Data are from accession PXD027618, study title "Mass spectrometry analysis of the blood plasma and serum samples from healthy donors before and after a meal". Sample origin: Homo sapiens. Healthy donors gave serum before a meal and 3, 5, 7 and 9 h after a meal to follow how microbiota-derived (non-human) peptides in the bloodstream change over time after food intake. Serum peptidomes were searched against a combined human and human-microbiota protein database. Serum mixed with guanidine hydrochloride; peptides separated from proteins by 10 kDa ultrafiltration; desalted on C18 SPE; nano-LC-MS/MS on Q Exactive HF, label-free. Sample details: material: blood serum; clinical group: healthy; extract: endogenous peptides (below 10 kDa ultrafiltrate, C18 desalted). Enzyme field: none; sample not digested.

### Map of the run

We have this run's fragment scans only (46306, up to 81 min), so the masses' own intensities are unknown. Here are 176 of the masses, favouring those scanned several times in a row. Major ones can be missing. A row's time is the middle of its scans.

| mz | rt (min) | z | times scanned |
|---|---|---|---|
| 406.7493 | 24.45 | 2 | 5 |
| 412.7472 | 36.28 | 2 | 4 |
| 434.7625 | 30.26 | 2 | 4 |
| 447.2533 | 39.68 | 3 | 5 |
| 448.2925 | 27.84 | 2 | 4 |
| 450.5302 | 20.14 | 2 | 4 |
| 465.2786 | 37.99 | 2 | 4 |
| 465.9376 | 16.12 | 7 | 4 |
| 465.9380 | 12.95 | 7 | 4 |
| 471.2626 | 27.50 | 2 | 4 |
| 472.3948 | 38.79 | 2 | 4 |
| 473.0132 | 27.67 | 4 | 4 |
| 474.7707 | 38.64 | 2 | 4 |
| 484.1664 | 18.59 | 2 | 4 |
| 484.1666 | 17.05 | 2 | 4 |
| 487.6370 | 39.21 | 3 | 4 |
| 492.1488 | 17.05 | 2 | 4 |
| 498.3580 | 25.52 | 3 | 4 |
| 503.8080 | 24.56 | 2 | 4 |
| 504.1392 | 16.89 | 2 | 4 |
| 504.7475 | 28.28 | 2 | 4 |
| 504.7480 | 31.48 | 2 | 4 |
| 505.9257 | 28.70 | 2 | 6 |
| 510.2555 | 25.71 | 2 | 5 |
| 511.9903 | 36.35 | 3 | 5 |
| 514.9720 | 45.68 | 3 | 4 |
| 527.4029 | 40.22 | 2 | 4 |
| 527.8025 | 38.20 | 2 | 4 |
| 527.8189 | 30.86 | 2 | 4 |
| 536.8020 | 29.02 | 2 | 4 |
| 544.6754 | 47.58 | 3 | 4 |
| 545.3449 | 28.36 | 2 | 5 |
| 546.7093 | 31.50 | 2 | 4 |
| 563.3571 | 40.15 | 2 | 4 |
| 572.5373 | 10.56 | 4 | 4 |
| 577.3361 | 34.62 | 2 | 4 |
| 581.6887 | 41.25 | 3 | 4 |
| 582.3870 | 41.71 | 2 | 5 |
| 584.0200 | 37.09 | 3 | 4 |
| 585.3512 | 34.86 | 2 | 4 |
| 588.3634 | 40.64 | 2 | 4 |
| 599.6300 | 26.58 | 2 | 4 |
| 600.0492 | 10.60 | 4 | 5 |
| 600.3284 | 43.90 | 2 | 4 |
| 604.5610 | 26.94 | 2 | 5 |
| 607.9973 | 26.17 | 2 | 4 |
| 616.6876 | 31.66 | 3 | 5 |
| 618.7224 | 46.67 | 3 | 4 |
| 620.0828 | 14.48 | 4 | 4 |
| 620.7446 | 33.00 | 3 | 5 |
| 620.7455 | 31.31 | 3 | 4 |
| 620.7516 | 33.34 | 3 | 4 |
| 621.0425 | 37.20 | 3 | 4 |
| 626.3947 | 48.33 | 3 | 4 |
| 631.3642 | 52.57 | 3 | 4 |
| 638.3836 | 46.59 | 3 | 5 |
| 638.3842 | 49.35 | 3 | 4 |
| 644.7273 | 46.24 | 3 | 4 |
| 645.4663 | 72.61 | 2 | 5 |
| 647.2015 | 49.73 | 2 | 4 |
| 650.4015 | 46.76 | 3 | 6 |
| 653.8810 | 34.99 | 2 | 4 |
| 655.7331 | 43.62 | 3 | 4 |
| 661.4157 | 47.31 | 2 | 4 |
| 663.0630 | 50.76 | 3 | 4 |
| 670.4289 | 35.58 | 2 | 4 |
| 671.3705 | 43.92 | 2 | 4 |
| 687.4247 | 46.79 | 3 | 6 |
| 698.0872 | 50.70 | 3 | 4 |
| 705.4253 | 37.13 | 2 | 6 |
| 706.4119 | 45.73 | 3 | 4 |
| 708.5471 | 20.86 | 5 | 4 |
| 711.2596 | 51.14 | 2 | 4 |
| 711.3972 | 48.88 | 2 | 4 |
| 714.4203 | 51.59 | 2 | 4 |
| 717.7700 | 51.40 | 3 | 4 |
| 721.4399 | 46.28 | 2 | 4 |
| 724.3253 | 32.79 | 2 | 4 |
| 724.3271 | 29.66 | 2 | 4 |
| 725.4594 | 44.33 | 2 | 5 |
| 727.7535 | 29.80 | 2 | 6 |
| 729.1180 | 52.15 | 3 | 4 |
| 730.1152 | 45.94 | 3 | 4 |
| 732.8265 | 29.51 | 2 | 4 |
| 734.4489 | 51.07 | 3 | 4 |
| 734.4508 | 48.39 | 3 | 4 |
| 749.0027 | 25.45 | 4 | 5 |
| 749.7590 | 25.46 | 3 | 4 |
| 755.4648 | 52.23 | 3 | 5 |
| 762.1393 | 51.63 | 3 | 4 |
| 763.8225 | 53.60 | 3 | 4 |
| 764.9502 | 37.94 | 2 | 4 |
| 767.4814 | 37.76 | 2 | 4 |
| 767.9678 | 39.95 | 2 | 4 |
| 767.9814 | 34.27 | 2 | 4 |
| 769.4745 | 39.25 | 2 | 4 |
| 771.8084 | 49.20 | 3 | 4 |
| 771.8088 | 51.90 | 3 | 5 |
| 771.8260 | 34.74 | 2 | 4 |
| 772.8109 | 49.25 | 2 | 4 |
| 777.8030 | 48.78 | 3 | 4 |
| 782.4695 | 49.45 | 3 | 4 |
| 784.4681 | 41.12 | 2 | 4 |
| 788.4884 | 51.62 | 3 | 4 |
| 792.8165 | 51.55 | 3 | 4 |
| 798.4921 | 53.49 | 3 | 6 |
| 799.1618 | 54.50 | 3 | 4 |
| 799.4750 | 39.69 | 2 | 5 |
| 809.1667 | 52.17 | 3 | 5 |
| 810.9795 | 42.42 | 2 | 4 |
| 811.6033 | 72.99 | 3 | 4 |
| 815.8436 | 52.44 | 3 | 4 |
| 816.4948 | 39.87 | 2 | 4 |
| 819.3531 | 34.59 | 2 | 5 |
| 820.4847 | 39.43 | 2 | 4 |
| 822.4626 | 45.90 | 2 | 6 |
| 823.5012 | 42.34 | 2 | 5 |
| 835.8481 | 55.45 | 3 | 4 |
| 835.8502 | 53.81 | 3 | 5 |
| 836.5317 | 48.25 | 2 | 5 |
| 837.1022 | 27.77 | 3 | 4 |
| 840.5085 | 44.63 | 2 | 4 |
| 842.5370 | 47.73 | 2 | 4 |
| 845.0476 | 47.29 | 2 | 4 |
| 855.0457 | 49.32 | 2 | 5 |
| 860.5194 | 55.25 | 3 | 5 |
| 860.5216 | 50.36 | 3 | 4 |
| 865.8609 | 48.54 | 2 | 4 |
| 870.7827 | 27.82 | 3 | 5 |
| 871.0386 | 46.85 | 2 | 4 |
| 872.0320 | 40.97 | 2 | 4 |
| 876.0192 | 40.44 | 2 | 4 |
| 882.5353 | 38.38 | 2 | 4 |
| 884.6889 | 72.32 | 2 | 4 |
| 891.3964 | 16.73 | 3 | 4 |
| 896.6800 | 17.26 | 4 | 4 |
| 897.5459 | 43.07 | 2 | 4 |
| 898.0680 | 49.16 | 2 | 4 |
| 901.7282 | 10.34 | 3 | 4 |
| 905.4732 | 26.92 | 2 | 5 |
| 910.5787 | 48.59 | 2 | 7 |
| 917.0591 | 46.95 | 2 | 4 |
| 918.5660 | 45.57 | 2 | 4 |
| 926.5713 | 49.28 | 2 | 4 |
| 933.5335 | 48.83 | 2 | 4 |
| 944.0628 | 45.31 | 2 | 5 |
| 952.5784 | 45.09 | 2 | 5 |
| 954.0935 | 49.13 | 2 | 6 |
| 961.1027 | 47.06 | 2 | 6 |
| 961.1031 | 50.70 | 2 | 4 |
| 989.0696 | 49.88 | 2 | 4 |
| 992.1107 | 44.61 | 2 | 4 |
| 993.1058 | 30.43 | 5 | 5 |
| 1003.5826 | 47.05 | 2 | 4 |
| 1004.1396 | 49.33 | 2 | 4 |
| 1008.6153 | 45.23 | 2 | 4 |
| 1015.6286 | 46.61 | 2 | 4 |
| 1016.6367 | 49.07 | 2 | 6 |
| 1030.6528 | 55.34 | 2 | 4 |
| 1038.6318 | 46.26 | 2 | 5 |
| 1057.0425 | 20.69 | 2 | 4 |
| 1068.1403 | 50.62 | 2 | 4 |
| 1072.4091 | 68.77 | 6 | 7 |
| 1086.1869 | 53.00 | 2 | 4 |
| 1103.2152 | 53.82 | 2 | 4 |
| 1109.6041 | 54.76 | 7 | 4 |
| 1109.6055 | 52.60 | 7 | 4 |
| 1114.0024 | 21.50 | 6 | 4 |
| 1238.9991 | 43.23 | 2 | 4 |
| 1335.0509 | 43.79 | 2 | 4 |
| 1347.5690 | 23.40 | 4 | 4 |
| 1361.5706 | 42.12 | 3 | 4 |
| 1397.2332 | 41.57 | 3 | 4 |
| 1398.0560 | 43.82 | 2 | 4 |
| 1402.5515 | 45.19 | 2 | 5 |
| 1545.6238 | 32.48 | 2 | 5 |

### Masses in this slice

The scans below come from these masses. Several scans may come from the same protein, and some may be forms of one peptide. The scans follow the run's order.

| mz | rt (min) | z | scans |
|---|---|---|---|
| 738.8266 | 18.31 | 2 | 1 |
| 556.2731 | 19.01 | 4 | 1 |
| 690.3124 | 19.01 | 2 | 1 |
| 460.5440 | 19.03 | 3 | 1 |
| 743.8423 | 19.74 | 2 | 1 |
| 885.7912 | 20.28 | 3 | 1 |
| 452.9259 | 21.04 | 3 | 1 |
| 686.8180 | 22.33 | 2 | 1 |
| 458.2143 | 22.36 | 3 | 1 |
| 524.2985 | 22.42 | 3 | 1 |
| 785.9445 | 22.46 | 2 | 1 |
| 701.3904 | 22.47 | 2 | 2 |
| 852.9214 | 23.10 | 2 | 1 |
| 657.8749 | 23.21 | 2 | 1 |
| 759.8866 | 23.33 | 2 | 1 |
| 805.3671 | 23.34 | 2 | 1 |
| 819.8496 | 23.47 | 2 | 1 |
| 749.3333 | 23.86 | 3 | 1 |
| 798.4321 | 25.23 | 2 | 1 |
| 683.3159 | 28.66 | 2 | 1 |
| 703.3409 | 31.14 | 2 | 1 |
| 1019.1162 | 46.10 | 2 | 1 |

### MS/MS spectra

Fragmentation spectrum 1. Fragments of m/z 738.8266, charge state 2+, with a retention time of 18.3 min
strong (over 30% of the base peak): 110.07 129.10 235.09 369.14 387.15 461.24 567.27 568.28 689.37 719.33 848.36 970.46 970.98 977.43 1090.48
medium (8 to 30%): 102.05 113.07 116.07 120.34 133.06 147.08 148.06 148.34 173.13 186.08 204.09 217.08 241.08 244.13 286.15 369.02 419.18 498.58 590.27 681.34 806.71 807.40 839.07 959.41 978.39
Identified fragments: 147.08 -> y(1) | 461.24 -> y(4) | 590.27 -> y(5) | 719.33 -> y(6) | 848.36 -> y(7) | 977.43 -> y(8) | 1090.48 -> y(9) | 387.15 -> b(3) | 286.15 -> y(2)-NH3 | 959.41 -> y(8)-H2O | 241.08 -> b(2)-H2O | 369.14 -> b(3)-H2O | 102.05 -> a(1)
Peptide candidates:
1) EEQLEEEESARQ (0.99)

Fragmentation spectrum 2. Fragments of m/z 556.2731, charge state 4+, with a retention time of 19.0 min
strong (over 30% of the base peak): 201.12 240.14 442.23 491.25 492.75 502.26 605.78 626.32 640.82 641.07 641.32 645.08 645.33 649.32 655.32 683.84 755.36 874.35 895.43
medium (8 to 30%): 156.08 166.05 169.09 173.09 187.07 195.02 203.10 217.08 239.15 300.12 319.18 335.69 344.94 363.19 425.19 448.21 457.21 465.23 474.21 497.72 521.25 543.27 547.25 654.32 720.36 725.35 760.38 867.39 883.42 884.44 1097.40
Identified fragments: 363.19 -> y(3) | 491.25 -> y(4) | 654.32 -> y(5) | 755.36 -> y(6) | 335.69 -> b(5)^2 | 457.21 -> b(7)^2 | 492.75 -> b(8)^2 | 605.78 -> b(10)^2 | 655.32 -> b(11)^2 | 683.84 -> b(12)^2 | 217.08 -> y(2)-H2O | 173.09 -> y(3)-H2O^2 | 474.21 -> y(4)-NH3 | 895.43 -> b(7)-H2O | 448.21 -> b(7)-H2O^2 | 725.35 -> b(13)-H2O^2
Peptide candidates:
1) RLREDENAEPVGTTYQKTD (0.99)

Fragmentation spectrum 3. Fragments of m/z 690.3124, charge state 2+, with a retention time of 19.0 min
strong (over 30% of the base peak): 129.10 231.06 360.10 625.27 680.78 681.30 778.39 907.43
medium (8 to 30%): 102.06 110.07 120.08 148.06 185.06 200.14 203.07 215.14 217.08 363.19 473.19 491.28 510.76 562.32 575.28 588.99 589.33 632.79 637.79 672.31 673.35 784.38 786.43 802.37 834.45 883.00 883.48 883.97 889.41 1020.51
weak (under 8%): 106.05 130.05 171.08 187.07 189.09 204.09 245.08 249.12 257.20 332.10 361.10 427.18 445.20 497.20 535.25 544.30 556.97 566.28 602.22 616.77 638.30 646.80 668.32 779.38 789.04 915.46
Identified fragments: 106.05 -> y(1) | 363.19 -> y(3) | 491.28 -> y(4) | 562.32 -> y(5) | 778.39 -> y(7) | 907.43 -> y(8) | 1020.51 -> y(9) | 510.76 -> y(9)^2 | 575.28 -> y(10)^2 | 632.79 -> y(11)^2 | 231.06 -> b(2) | 360.10 -> b(3) | 473.19 -> b(4) | 602.22 -> b(5) | 637.79 -> b(11)^2 | 217.08 -> y(2)-H2O | 544.30 -> y(5)-H2O | 673.35 -> y(6)-H2O | 889.41 -> y(8)-H2O | 566.28 -> y(10)-H2O^2 | 203.07 -> a(2) | 332.10 -> a(3) | 681.30 -> parent-H2O^2 | 200.14 -> int AK | 245.08 -> int DE | 257.20 -> int KK | 102.06 -> Imm-E | 361.10 -> b(3) iso1 | 638.30 -> b(11)^2 iso1 | 779.38 -> y(7) iso1
Peptide candidates:
1) DDEIESEAKKES (0.99)

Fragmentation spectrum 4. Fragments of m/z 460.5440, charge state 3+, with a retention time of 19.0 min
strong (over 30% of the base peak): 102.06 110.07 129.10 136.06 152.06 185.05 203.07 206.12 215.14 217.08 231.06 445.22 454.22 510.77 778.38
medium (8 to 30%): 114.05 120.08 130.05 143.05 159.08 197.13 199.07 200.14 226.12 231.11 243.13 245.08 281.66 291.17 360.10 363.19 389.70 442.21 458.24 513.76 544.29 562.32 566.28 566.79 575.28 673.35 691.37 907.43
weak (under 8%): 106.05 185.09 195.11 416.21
Same neutral mass as scan 3, in a different charge state and at about the same time. Shared peaks include scan 3's b(3), y(1), y(3), y(5), y(7), y(8), y(9)^2 and y(10)^2.
Identified fragments: 106.05 -> y(1) | 363.19 -> y(3) | 562.32 -> y(5) | 281.66 -> y(5)^2 | 691.37 -> y(6) | 778.38 -> y(7) | 389.70 -> y(7)^2 | 907.43 -> y(8) | 454.22 -> y(8)^2 | 510.77 -> y(9)^2 | 575.28 -> y(10)^2 | 231.06 -> b(2) | 360.10 -> b(3) | 217.08 -> y(2)-H2O | 673.35 -> y(6)-H2O | 445.22 -> y(8)-H2O^2 | 566.28 -> y(10)-H2O^2 | 203.07 -> a(2) | 200.14 -> int AK | 215.14 -> int EI-CO | 243.13 -> int EI | 245.08 -> int DE | 102.06 -> Imm-E
Peptide candidates:
1) DDEIESEAKKES (0.99)

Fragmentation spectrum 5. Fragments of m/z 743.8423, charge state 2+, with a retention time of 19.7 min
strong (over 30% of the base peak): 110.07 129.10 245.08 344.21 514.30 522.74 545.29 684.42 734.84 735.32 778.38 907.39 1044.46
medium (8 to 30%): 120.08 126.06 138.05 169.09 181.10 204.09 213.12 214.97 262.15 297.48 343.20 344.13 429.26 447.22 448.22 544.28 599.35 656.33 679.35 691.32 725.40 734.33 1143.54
Identified fragments: 262.15 -> y(2) | 691.32 -> y(7) | 778.38 -> y(8) | 907.39 -> y(9) | 1044.46 -> y(10) | 522.74 -> y(10)^2 | 1143.54 -> y(11) | 245.08 -> b(2) | 344.13 -> b(3) | 734.84 -> parent-H2O^2 | 735.32 -> parent-NH3^2 | 110.07 -> Imm-H
Peptide candidates:
1) EDVVHESGSLGDRS (0.99)

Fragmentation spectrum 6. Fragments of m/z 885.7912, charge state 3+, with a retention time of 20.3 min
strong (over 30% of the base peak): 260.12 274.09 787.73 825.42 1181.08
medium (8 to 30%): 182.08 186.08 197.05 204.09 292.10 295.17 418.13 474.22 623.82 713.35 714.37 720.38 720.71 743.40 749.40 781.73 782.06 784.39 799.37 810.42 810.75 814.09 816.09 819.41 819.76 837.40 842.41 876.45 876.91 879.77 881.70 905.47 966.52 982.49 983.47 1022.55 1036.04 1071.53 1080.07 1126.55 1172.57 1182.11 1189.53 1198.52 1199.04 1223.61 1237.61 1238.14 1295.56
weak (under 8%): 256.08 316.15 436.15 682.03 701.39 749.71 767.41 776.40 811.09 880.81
Identified fragments: 182.08 -> y(1) | 295.17 -> y(2) | 1198.52 -> y(10) | 784.39 -> y(14)^2 | 983.47 -> y(17)^2 | 1126.55 -> y(20)^2 | 1022.55 -> b(19)^2 | 1080.07 -> b(20)^2 | 1181.08 -> b(22)^2 | 1237.61 -> b(23)^2 | 1182.11 -> y(21)-NH3^2 | 1071.53 -> b(10)-NH3 | 720.38 -> b(14)-H2O^2 | 1172.57 -> b(22)-NH3^2 | 879.77 -> parent-H2O^3 | 316.15 -> int SLD | 474.22 -> int KEES
Peptide candidates:
1) SSTKGQTKRNLAKGKEESLDSDLY (0.90)

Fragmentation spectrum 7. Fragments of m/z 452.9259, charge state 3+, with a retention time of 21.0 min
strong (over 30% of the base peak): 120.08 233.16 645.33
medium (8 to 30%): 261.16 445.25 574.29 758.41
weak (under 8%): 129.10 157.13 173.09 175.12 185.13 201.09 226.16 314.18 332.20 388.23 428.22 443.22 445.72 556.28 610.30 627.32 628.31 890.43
Identified fragments: 175.12 -> y(1) | 890.43 -> y(8) | 445.72 -> y(8)^2 | 120.08 -> Imm-F
Peptide candidates:
1) KIPKPEASFSPR (0.60)

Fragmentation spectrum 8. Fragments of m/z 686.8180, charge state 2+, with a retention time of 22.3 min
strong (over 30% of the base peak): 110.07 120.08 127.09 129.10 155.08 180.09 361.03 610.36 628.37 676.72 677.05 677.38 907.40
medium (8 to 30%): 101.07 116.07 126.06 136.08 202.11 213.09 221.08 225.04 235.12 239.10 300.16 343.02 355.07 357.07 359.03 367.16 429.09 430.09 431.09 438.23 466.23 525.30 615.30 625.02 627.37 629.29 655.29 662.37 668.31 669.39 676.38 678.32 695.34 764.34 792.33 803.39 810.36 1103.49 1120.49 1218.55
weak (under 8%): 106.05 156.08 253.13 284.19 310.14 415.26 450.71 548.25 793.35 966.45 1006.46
Identified fragments: 116.07 -> y(1) | 253.13 -> y(2) | 695.34 -> y(6) | 810.36 -> y(7) | 907.40 -> y(8) | 1006.46 -> y(9) | 1218.55 -> y(11) | 155.08 -> b(2) | 367.16 -> b(4) | 466.23 -> b(5) | 678.32 -> b(7) | 1120.49 -> b(11) | 629.29 -> b(12)^2 | 235.12 -> y(2)-H2O | 792.33 -> y(7)-H2O | 1103.49 -> y(10)-H2O | 127.09 -> a(2) | 438.23 -> a(5) | 310.14 -> int PPD | 655.29 -> int PDHAAY | 110.07 -> Imm-H | 136.08 -> Imm-Y
Peptide candidates:
1) GPPDVPDHAAYHP (0.99)

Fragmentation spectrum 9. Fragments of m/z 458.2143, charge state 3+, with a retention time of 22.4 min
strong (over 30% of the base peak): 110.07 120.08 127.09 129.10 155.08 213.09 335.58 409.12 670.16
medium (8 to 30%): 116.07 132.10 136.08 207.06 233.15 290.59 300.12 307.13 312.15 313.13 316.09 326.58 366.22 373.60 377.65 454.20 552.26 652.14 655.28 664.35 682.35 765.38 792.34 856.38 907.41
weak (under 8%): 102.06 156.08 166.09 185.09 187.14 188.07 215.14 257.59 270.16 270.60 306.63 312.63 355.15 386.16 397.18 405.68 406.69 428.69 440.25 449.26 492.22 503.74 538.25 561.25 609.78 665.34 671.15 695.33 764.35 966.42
Same neutral mass as scan 8, in a different charge state and at about the same time. Shared peaks include scan 8's b(2), y(1), y(6) and y(8).
Identified fragments: 116.07 -> y(1) | 695.33 -> y(6) | 405.68 -> y(7)^2 | 907.41 -> y(8) | 454.20 -> y(8)^2 | 503.74 -> y(9)^2 | 561.25 -> y(10)^2 | 609.78 -> y(11)^2 | 155.08 -> b(2) | 792.34 -> y(7)-H2O | 552.26 -> y(10)-H2O^2 | 127.09 -> a(2) | 312.15 -> int PDV | 492.22 -> int PDHAA | 655.28 -> int PDHAAY | 110.07 -> Imm-H | 136.08 -> Imm-Y
Peptide candidates:
1) GPPDVPDHAAYHP (0.99)

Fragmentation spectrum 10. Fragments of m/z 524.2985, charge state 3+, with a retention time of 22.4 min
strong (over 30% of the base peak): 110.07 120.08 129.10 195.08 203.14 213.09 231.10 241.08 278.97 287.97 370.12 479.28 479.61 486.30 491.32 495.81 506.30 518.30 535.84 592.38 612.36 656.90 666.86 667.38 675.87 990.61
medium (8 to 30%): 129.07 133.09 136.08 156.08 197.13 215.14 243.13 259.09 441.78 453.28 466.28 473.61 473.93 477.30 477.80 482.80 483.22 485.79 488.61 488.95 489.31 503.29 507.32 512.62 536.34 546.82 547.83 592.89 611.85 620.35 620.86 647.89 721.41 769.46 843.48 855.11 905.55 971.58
Identified fragments: 203.14 -> y(2) | 843.48 -> y(7) | 971.58 -> y(8) | 486.30 -> y(8)^2 | 535.84 -> y(9)^2 | 592.38 -> y(10)^2 | 656.90 -> y(11)^2 | 721.41 -> y(12)^2 | 259.09 -> b(2) | 620.86 -> b(10)^2 | 477.30 -> y(8)-H2O^2 | 477.80 -> y(8)-NH3^2 | 647.89 -> y(11)-H2O^2 | 241.08 -> b(2)-H2O | 370.12 -> b(3)-H2O | 483.22 -> b(4)-H2O | 611.85 -> b(10)-H2O^2 | 612.36 -> b(10)-NH3^2 | 675.87 -> b(11)-H2O^2 | 231.10 -> a(2) | 518.30 -> parent-H2O^3 | 536.34 -> y(9)^2 iso1
Peptide candidates:
1) EEELVKVREKQLA (0.99)

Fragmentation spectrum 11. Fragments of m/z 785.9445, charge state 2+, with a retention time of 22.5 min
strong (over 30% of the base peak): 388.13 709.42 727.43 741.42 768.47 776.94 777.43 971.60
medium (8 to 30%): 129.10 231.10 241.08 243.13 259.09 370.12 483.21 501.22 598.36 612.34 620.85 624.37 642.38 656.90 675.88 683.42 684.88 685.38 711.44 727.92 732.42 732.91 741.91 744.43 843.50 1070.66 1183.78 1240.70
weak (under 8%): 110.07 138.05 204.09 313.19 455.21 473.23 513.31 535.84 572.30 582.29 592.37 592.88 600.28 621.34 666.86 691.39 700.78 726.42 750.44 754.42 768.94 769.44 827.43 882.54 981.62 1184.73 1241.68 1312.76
The same neutral mass as scan 10, at another charge and at about the same time. The peaks in common include scan 10's b(2), b(10)^2, y(7), y(8), y(9)^2, y(10)^2 and y(11)^2.
Identified fragments: 744.43 -> y(6) | 843.50 -> y(7) | 971.60 -> y(8) | 1070.66 -> y(9) | 535.84 -> y(9)^2 | 1183.78 -> y(10) | 592.37 -> y(10)^2 | 1312.76 -> y(11) | 656.90 -> y(11)^2 | 259.09 -> b(2) | 388.13 -> b(3) | 501.22 -> b(4) | 600.28 -> b(5) | 827.43 -> b(7) | 1240.70 -> b(10) | 620.85 -> b(10)^2 | 684.88 -> b(11)^2 | 741.42 -> b(12)^2 | 313.19 -> y(3)-H2O | 726.42 -> y(6)-H2O | 727.43 -> y(6)-NH3 | 241.08 -> b(2)-H2O | 370.12 -> b(3)-H2O | 483.21 -> b(4)-H2O | 582.29 -> b(5)-H2O | 612.34 -> b(10)-NH3^2 | 675.88 -> b(11)-H2O^2 | 732.42 -> b(12)-H2O^2 | 732.91 -> b(12)-NH3^2 | 231.10 -> a(2) | 473.23 -> a(4) | 776.94 -> parent-H2O^2 | 777.43 -> parent-NH3^2 | 243.13 -> int EL | 513.31 -> int KVRE | 592.88 -> y(10)^2 iso1 | 621.34 -> b(10)^2 iso1 | 685.38 -> b(11)^2 iso1 | 741.91 -> b(12)^2 iso1
Peptide candidates:
1) EEELVKVREKQLA (0.99)

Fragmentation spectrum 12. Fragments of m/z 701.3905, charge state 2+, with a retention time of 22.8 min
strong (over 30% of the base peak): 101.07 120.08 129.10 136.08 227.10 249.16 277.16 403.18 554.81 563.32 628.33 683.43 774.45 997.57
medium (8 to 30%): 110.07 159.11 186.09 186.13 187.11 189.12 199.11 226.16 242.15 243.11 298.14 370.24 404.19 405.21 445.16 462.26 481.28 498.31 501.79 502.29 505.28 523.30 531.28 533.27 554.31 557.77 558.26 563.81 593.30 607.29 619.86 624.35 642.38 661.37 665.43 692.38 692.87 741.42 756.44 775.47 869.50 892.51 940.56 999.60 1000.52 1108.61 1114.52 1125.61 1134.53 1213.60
Identified fragments: 403.18 -> y(4) | 531.28 -> y(5) | 628.33 -> y(6) | 741.42 -> y(7) | 869.50 -> y(8) | 940.56 -> y(9) | 997.57 -> y(10) | 1125.61 -> y(11) | 563.32 -> y(11)^2 | 619.86 -> y(12)^2 | 277.16 -> b(2) | 405.21 -> b(3) | 533.27 -> b(5) | 661.37 -> b(6) | 774.45 -> b(7) | 999.60 -> b(9) | 462.26 -> y(9)-NH3^2 | 1108.61 -> y(11)-NH3 | 554.31 -> y(11)-H2O^2 | 554.81 -> y(11)-NH3^2 | 756.44 -> b(7)-H2O | 249.16 -> a(2) | 505.28 -> a(5) | 692.38 -> parent-H2O^2 | 692.87 -> parent-NH3^2 | 186.09 -> int QG | 199.11 -> int PE-CO | 226.16 -> int PK | 227.10 -> int PE | 242.15 -> int LQ | 298.14 -> int PEA | 370.24 -> int GAKI | 101.07 -> Imm-Q | 136.08 -> Imm-Y | 404.19 -> y(4) iso1 | 563.81 -> y(11)^2 iso1
Peptide candidates:
1) YLQGAKIPKPEAS (0.99)

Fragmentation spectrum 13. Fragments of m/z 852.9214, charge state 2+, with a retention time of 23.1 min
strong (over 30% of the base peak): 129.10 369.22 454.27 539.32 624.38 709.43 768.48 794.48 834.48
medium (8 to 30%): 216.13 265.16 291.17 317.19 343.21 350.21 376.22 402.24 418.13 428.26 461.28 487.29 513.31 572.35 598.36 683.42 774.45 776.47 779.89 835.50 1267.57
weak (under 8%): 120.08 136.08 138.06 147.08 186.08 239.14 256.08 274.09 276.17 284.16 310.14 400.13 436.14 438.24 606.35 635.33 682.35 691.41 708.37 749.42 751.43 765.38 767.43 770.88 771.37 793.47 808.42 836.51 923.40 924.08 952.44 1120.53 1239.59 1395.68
Identified fragments: 147.08 -> y(1) | 310.14 -> y(2) | 438.24 -> y(3) | 708.37 -> y(12)^2 | 952.44 -> b(9) | 1120.53 -> b(11) | 1267.57 -> b(12) | 1395.68 -> b(13) | 779.89 -> b(14)^2 | 770.88 -> b(14)-H2O^2 | 771.37 -> b(14)-NH3^2 | 1239.59 -> a(12) | 120.08 -> Imm-F | 136.08 -> Imm-Y
Peptide candidates:
1) SSDSPPRPQPAFKYQ (0.90)

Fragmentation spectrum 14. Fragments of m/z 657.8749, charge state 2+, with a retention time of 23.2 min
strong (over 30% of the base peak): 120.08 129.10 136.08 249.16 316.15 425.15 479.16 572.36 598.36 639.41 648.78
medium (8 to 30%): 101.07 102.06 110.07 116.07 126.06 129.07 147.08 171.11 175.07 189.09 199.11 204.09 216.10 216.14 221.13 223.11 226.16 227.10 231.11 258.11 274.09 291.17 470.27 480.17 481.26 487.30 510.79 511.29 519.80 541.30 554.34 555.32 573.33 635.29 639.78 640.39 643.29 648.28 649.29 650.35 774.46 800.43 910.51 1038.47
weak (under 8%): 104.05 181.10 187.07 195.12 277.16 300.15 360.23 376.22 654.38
Against scan 12, the neutral mass is about 87.03 Da lighter. The peaks in common include that scan's b(2) and b(7). Moved by the same mass, divided by the ion's charge: scan 12's y(4) to 316.15 (y(3) here), y(6) to 541.30 (y(5) here), y(7) to 654.38 (y(6) here), y(11)^2 to 519.80 (y(10)^2 here).
Identified fragments: 316.15 -> y(3) | 541.30 -> y(5) | 654.38 -> y(6) | 910.51 -> y(9) | 519.80 -> y(10)^2 | 277.16 -> b(2) | 774.46 -> b(7) | 510.79 -> y(10)-H2O^2 | 511.29 -> y(10)-NH3^2 | 249.16 -> a(2) | 101.07 -> Imm-Q | 102.06 -> Imm-E | 136.08 -> Imm-Y
Peptide candidates:
1) YLQGAKIPKPEA (0.90)

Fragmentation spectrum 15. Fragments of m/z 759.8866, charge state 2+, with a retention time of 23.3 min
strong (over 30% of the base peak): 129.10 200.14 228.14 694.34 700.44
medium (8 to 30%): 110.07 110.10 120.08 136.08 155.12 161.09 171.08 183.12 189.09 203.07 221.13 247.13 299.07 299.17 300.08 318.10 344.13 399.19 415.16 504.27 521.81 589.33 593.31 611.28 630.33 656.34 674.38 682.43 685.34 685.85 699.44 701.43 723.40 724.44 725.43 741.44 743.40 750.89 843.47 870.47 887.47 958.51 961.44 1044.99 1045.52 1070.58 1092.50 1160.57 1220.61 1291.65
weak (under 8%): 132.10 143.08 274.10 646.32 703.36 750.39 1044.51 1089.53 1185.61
Identified fragments: 132.10 -> y(1) | 247.13 -> y(2) | 1092.50 -> y(10) | 1220.61 -> y(11) | 1291.65 -> y(12) | 646.32 -> y(12)^2 | 228.14 -> b(2) | 299.17 -> b(3) | 741.44 -> b(7) | 870.47 -> b(8) | 1070.58 -> b(10) | 1185.61 -> b(11) | 593.31 -> b(11)^2 | 694.34 -> b(13)^2 | 723.40 -> b(7)-H2O | 685.34 -> b(13)-H2O^2 | 200.14 -> a(2) | 750.89 -> parent-H2O^2 | 300.08 -> int DSD-H2O | 318.10 -> int DSD | 685.85 -> b(13)-H2O^2 iso1
Peptide candidates:
1) NLAKGKEESLDSDL (0.99)

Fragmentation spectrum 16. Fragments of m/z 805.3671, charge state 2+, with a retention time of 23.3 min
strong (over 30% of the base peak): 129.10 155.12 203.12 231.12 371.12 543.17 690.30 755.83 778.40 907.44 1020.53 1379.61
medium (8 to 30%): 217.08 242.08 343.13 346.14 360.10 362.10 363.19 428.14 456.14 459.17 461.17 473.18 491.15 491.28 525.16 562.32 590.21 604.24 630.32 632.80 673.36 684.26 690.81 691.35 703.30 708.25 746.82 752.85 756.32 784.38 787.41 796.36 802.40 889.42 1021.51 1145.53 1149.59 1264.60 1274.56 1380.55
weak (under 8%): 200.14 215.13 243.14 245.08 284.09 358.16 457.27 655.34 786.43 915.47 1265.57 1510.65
Relative to scan 3, the neutral mass is about 230.11 Da heavier. Shared peaks include scan 3's y(3), y(4), y(5), y(7), y(8), y(9) and y(11)^2. Shifted by that mass, divided by the ion's charge: that scan's b(2) to 461.17 (b(4) here), b(3) to 590.21 (b(5) here), b(4) to 703.30 (b(6) here), b(11)^2 to 752.85 (b(13)^2 here).
Identified fragments: 363.19 -> y(3) | 491.28 -> y(4) | 562.32 -> y(5) | 691.35 -> y(6) | 778.40 -> y(7) | 907.44 -> y(8) | 1020.53 -> y(9) | 1149.59 -> y(10) | 1264.60 -> y(11) | 632.80 -> y(11)^2 | 1379.61 -> y(12) | 690.30 -> y(12)^2 | 1510.65 -> y(13) | 755.83 -> y(13)^2 | 231.12 -> b(2) | 346.14 -> b(3) | 461.17 -> b(4) | 590.21 -> b(5) | 703.30 -> b(6) | 752.85 -> b(13)^2 | 217.08 -> y(2)-H2O | 673.36 -> y(6)-H2O | 889.42 -> y(8)-H2O | 746.82 -> y(13)-H2O^2 | 203.12 -> a(2) | 796.36 -> parent-H2O^2 | 200.14 -> int AK | 243.14 -> int EI | 245.08 -> int DE | 358.16 -> int DEI | 360.10 -> int DDE | 362.10 -> int MDD | 690.81 -> y(12)^2 iso1
Peptide candidates:
1) VMDDEIESEAKKES (0.99)

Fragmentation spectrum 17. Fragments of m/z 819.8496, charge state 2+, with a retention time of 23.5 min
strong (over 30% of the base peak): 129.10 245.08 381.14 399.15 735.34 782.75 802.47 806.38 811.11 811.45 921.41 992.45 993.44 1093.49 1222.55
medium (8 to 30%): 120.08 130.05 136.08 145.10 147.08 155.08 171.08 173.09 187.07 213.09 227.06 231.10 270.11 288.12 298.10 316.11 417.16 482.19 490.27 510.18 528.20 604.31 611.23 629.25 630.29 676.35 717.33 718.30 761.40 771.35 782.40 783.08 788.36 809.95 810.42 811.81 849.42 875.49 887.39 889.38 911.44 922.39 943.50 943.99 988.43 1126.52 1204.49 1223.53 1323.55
Identified fragments: 490.27 -> y(4) | 604.31 -> y(5) | 735.34 -> y(6) | 806.38 -> y(7) | 921.41 -> y(8) | 992.45 -> y(9) | 1093.49 -> y(10) | 1222.55 -> y(11) | 1323.55 -> y(12) | 245.08 -> b(2) | 316.11 -> b(3) | 417.16 -> b(4) | 718.30 -> b(7) | 717.33 -> y(6)-H2O | 788.36 -> y(7)-H2O | 1204.49 -> y(11)-H2O | 227.06 -> b(2)-H2O | 298.10 -> b(3)-H2O | 399.15 -> b(4)-H2O | 528.20 -> b(5)-H2O | 629.25 -> b(6)-H2O | 288.12 -> a(3) | 145.10 -> int AT-CO | 155.08 -> int AT-H2O | 173.09 -> int AT | 187.07 -> int DA | 213.09 -> int TE-H2O | 231.10 -> int TE | 993.44 -> y(9) iso1
Peptide candidates:
1) EDATETADAMNREVS (0.99)

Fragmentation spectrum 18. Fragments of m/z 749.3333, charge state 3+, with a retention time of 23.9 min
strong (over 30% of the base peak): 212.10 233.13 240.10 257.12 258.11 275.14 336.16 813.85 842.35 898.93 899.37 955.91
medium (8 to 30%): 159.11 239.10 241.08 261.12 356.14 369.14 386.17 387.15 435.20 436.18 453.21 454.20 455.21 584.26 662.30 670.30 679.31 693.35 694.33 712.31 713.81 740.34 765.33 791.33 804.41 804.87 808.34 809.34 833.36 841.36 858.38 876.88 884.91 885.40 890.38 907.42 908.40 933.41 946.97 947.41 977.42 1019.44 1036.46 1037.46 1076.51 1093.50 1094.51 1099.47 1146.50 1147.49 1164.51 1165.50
Identified fragments: 239.10 -> y(2) | 336.16 -> y(3) | 907.42 -> y(9) | 1093.50 -> y(11) | 765.33 -> b(9) | 670.30 -> b(15)^2 | 713.81 -> b(16)^2 | 813.85 -> b(18)^2 | 842.35 -> b(19)^2 | 955.91 -> b(21)^2 | 890.38 -> y(9)-NH3 | 858.38 -> y(17)-NH3^2 | 740.34 -> b(17)-H2O^2 | 833.36 -> b(19)-H2O^2 | 947.41 -> b(21)-NH3^2 | 212.10 -> int GGP | 240.10 -> int AEG-H2O | 258.11 -> int AEG | 1094.51 -> y(11) iso1
Peptide candidates:
1) TGSGGPGNHPHGPDASAEGLNPYG (0.90)

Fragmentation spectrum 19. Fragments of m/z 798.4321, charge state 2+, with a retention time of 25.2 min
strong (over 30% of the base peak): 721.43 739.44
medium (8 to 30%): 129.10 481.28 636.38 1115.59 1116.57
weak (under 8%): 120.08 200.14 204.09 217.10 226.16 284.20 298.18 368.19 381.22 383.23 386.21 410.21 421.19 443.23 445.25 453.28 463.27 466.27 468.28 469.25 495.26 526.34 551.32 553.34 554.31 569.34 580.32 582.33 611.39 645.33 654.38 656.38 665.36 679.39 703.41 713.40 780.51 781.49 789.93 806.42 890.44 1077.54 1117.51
Identified fragments: 890.44 -> y(8) | 1115.59 -> y(10) | 368.19 -> b(4) | 481.28 -> b(5) | 463.27 -> b(5)-H2O | 453.28 -> a(5) | 789.93 -> parent-NH3^2 | 120.08 -> Imm-F | 1116.57 -> y(10) iso1
Peptide candidates:
1) [Gln->pyro-Glu]-QGAKIPKPEASFSPR (0.60)

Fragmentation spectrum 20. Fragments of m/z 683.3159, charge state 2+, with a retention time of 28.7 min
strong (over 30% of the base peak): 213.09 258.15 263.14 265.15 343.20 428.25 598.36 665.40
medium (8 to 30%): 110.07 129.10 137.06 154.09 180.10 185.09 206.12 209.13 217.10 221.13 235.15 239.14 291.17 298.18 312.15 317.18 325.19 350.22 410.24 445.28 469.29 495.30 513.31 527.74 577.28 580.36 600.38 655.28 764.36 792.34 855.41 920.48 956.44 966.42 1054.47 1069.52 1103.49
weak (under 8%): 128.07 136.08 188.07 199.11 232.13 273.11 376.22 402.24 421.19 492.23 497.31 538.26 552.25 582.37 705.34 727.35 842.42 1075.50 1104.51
Identified fragments: 263.14 -> y(2) | 705.34 -> y(6) | 1054.47 -> y(9) | 527.74 -> y(9)^2 | 577.28 -> y(10)^2 | 213.09 -> b(2) | 312.15 -> b(3) | 966.42 -> b(9) | 1103.49 -> b(10) | 552.25 -> b(10)^2 | 185.09 -> a(2) | 1075.50 -> a(10) | 655.28 -> int PDHAAY | 110.07 -> Imm-H | 136.08 -> Imm-Y
Peptide candidates:
1) PDVPDHAAYHPF (0.99)

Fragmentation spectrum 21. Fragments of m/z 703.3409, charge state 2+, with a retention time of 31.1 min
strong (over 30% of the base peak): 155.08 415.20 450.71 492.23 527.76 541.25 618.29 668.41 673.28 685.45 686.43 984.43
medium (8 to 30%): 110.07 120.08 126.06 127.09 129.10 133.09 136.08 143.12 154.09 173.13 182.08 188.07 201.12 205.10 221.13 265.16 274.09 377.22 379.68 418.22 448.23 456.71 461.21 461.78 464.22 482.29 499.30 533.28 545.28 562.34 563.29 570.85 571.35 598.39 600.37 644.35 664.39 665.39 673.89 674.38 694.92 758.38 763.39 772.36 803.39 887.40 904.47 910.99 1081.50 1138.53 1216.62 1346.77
Identified fragments: 182.08 -> y(1) | 461.21 -> y(4) | 673.28 -> y(6) | 772.36 -> y(7) | 887.40 -> y(8) | 984.43 -> y(9) | 1081.50 -> y(10) | 541.25 -> y(10)^2 | 1138.53 -> y(11) | 618.29 -> y(12)^2 | 143.12 -> a(2) | 464.22 -> int PGPPD | 563.29 -> int PGPPDV | 110.07 -> Imm-H | 136.08 -> Imm-Y
Peptide candidates:
1) GLPGPPDVPDHAAY (0.99)

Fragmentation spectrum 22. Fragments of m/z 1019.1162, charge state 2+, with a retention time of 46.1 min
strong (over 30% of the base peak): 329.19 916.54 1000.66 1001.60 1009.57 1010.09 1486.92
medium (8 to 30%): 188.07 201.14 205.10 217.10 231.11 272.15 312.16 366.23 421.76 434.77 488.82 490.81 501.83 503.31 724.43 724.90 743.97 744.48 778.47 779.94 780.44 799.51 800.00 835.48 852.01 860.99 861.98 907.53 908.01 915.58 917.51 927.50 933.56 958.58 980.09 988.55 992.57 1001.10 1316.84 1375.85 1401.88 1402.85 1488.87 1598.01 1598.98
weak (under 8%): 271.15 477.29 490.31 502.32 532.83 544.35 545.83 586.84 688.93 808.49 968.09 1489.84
Identified fragments: no ion series assigned
Peptide candidates: no confident match

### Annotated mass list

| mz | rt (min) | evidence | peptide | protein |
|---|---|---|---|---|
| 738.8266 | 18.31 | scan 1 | EEQLEEEESARQ | MYH9 |
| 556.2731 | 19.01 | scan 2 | RLREDENAEPVGTTYQKTD | DBN1 |
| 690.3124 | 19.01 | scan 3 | DDEIESEAKKES | NEXN |
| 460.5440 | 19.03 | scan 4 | DDEIESEAKKES | NEXN |
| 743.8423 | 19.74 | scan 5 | EDVVHESGSLGDRS | SYTL4 |
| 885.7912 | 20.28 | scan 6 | SSTKGQTKRNLAKGKEESLDSDLY | PPBP |
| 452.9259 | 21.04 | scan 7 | KIPKPEASFSPR (uncertain) | ITIH4, if the peptide is right |
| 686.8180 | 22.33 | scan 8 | GPPDVPDHAAYHP | ITIH4 |
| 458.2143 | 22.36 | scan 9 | GPPDVPDHAAYHP | ITIH4 |
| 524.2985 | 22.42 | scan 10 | EEELVKVREKQLA | MYH9 |
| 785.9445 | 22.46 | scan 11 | EEELVKVREKQLA | MYH9 |
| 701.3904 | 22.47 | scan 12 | YLQGAKIPKPEAS | ITIH4 |
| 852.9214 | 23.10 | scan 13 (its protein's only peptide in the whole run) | SSDSPPRPQPAFKYQ | RTN4 (rests on one peptide) |
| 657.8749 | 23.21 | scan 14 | YLQGAKIPKPEA | ITIH4 |
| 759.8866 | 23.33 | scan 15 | NLAKGKEESLDSDL | PPBP |
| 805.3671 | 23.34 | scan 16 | VMDDEIESEAKKES | NEXN |
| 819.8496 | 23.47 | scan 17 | EDATETADAMNREVS | MYH9 |
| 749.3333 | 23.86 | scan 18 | TGSGGPGNHPHGPDASAEGLNPYG | FERMT3 |
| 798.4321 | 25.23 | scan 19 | [Gln->pyro-Glu]-QGAKIPKPEASFSPR (uncertain) | ITIH4, if the peptide is right |
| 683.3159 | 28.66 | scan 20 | PDVPDHAAYHPF | ITIH4 |
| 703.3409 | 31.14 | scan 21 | GLPGPPDVPDHAAY | ITIH4 |
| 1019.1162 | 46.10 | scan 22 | unknown | - |

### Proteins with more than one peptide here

- Scans 1, 10, 11 and 17: 3 peptides of Myosin-9 (MYH9, P35579). These scans cover residues 851-863, 949-960 and 1901-1915 of its 1960 residues.
- Scans 3, 4 and 16: 2 peptides of Nexilin (NEXN, Q0ZGT2). These scans cover residues 228-241 of its 675 residues.
- Scans 6 and 15: 2 peptides of Platelet basic protein (PPBP, P02775). These scans cover residues 35-58 of its 128 residues.
- Scans 8, 9, 12, 14, 20 and 21: 5 peptides of Inter-alpha-trypsin inhibitor heavy chain H4 (ITIH4, Q14624). These scans cover residues 628-640 and 671-687 of its 930 residues. Scans 7 and 19 may belong here too.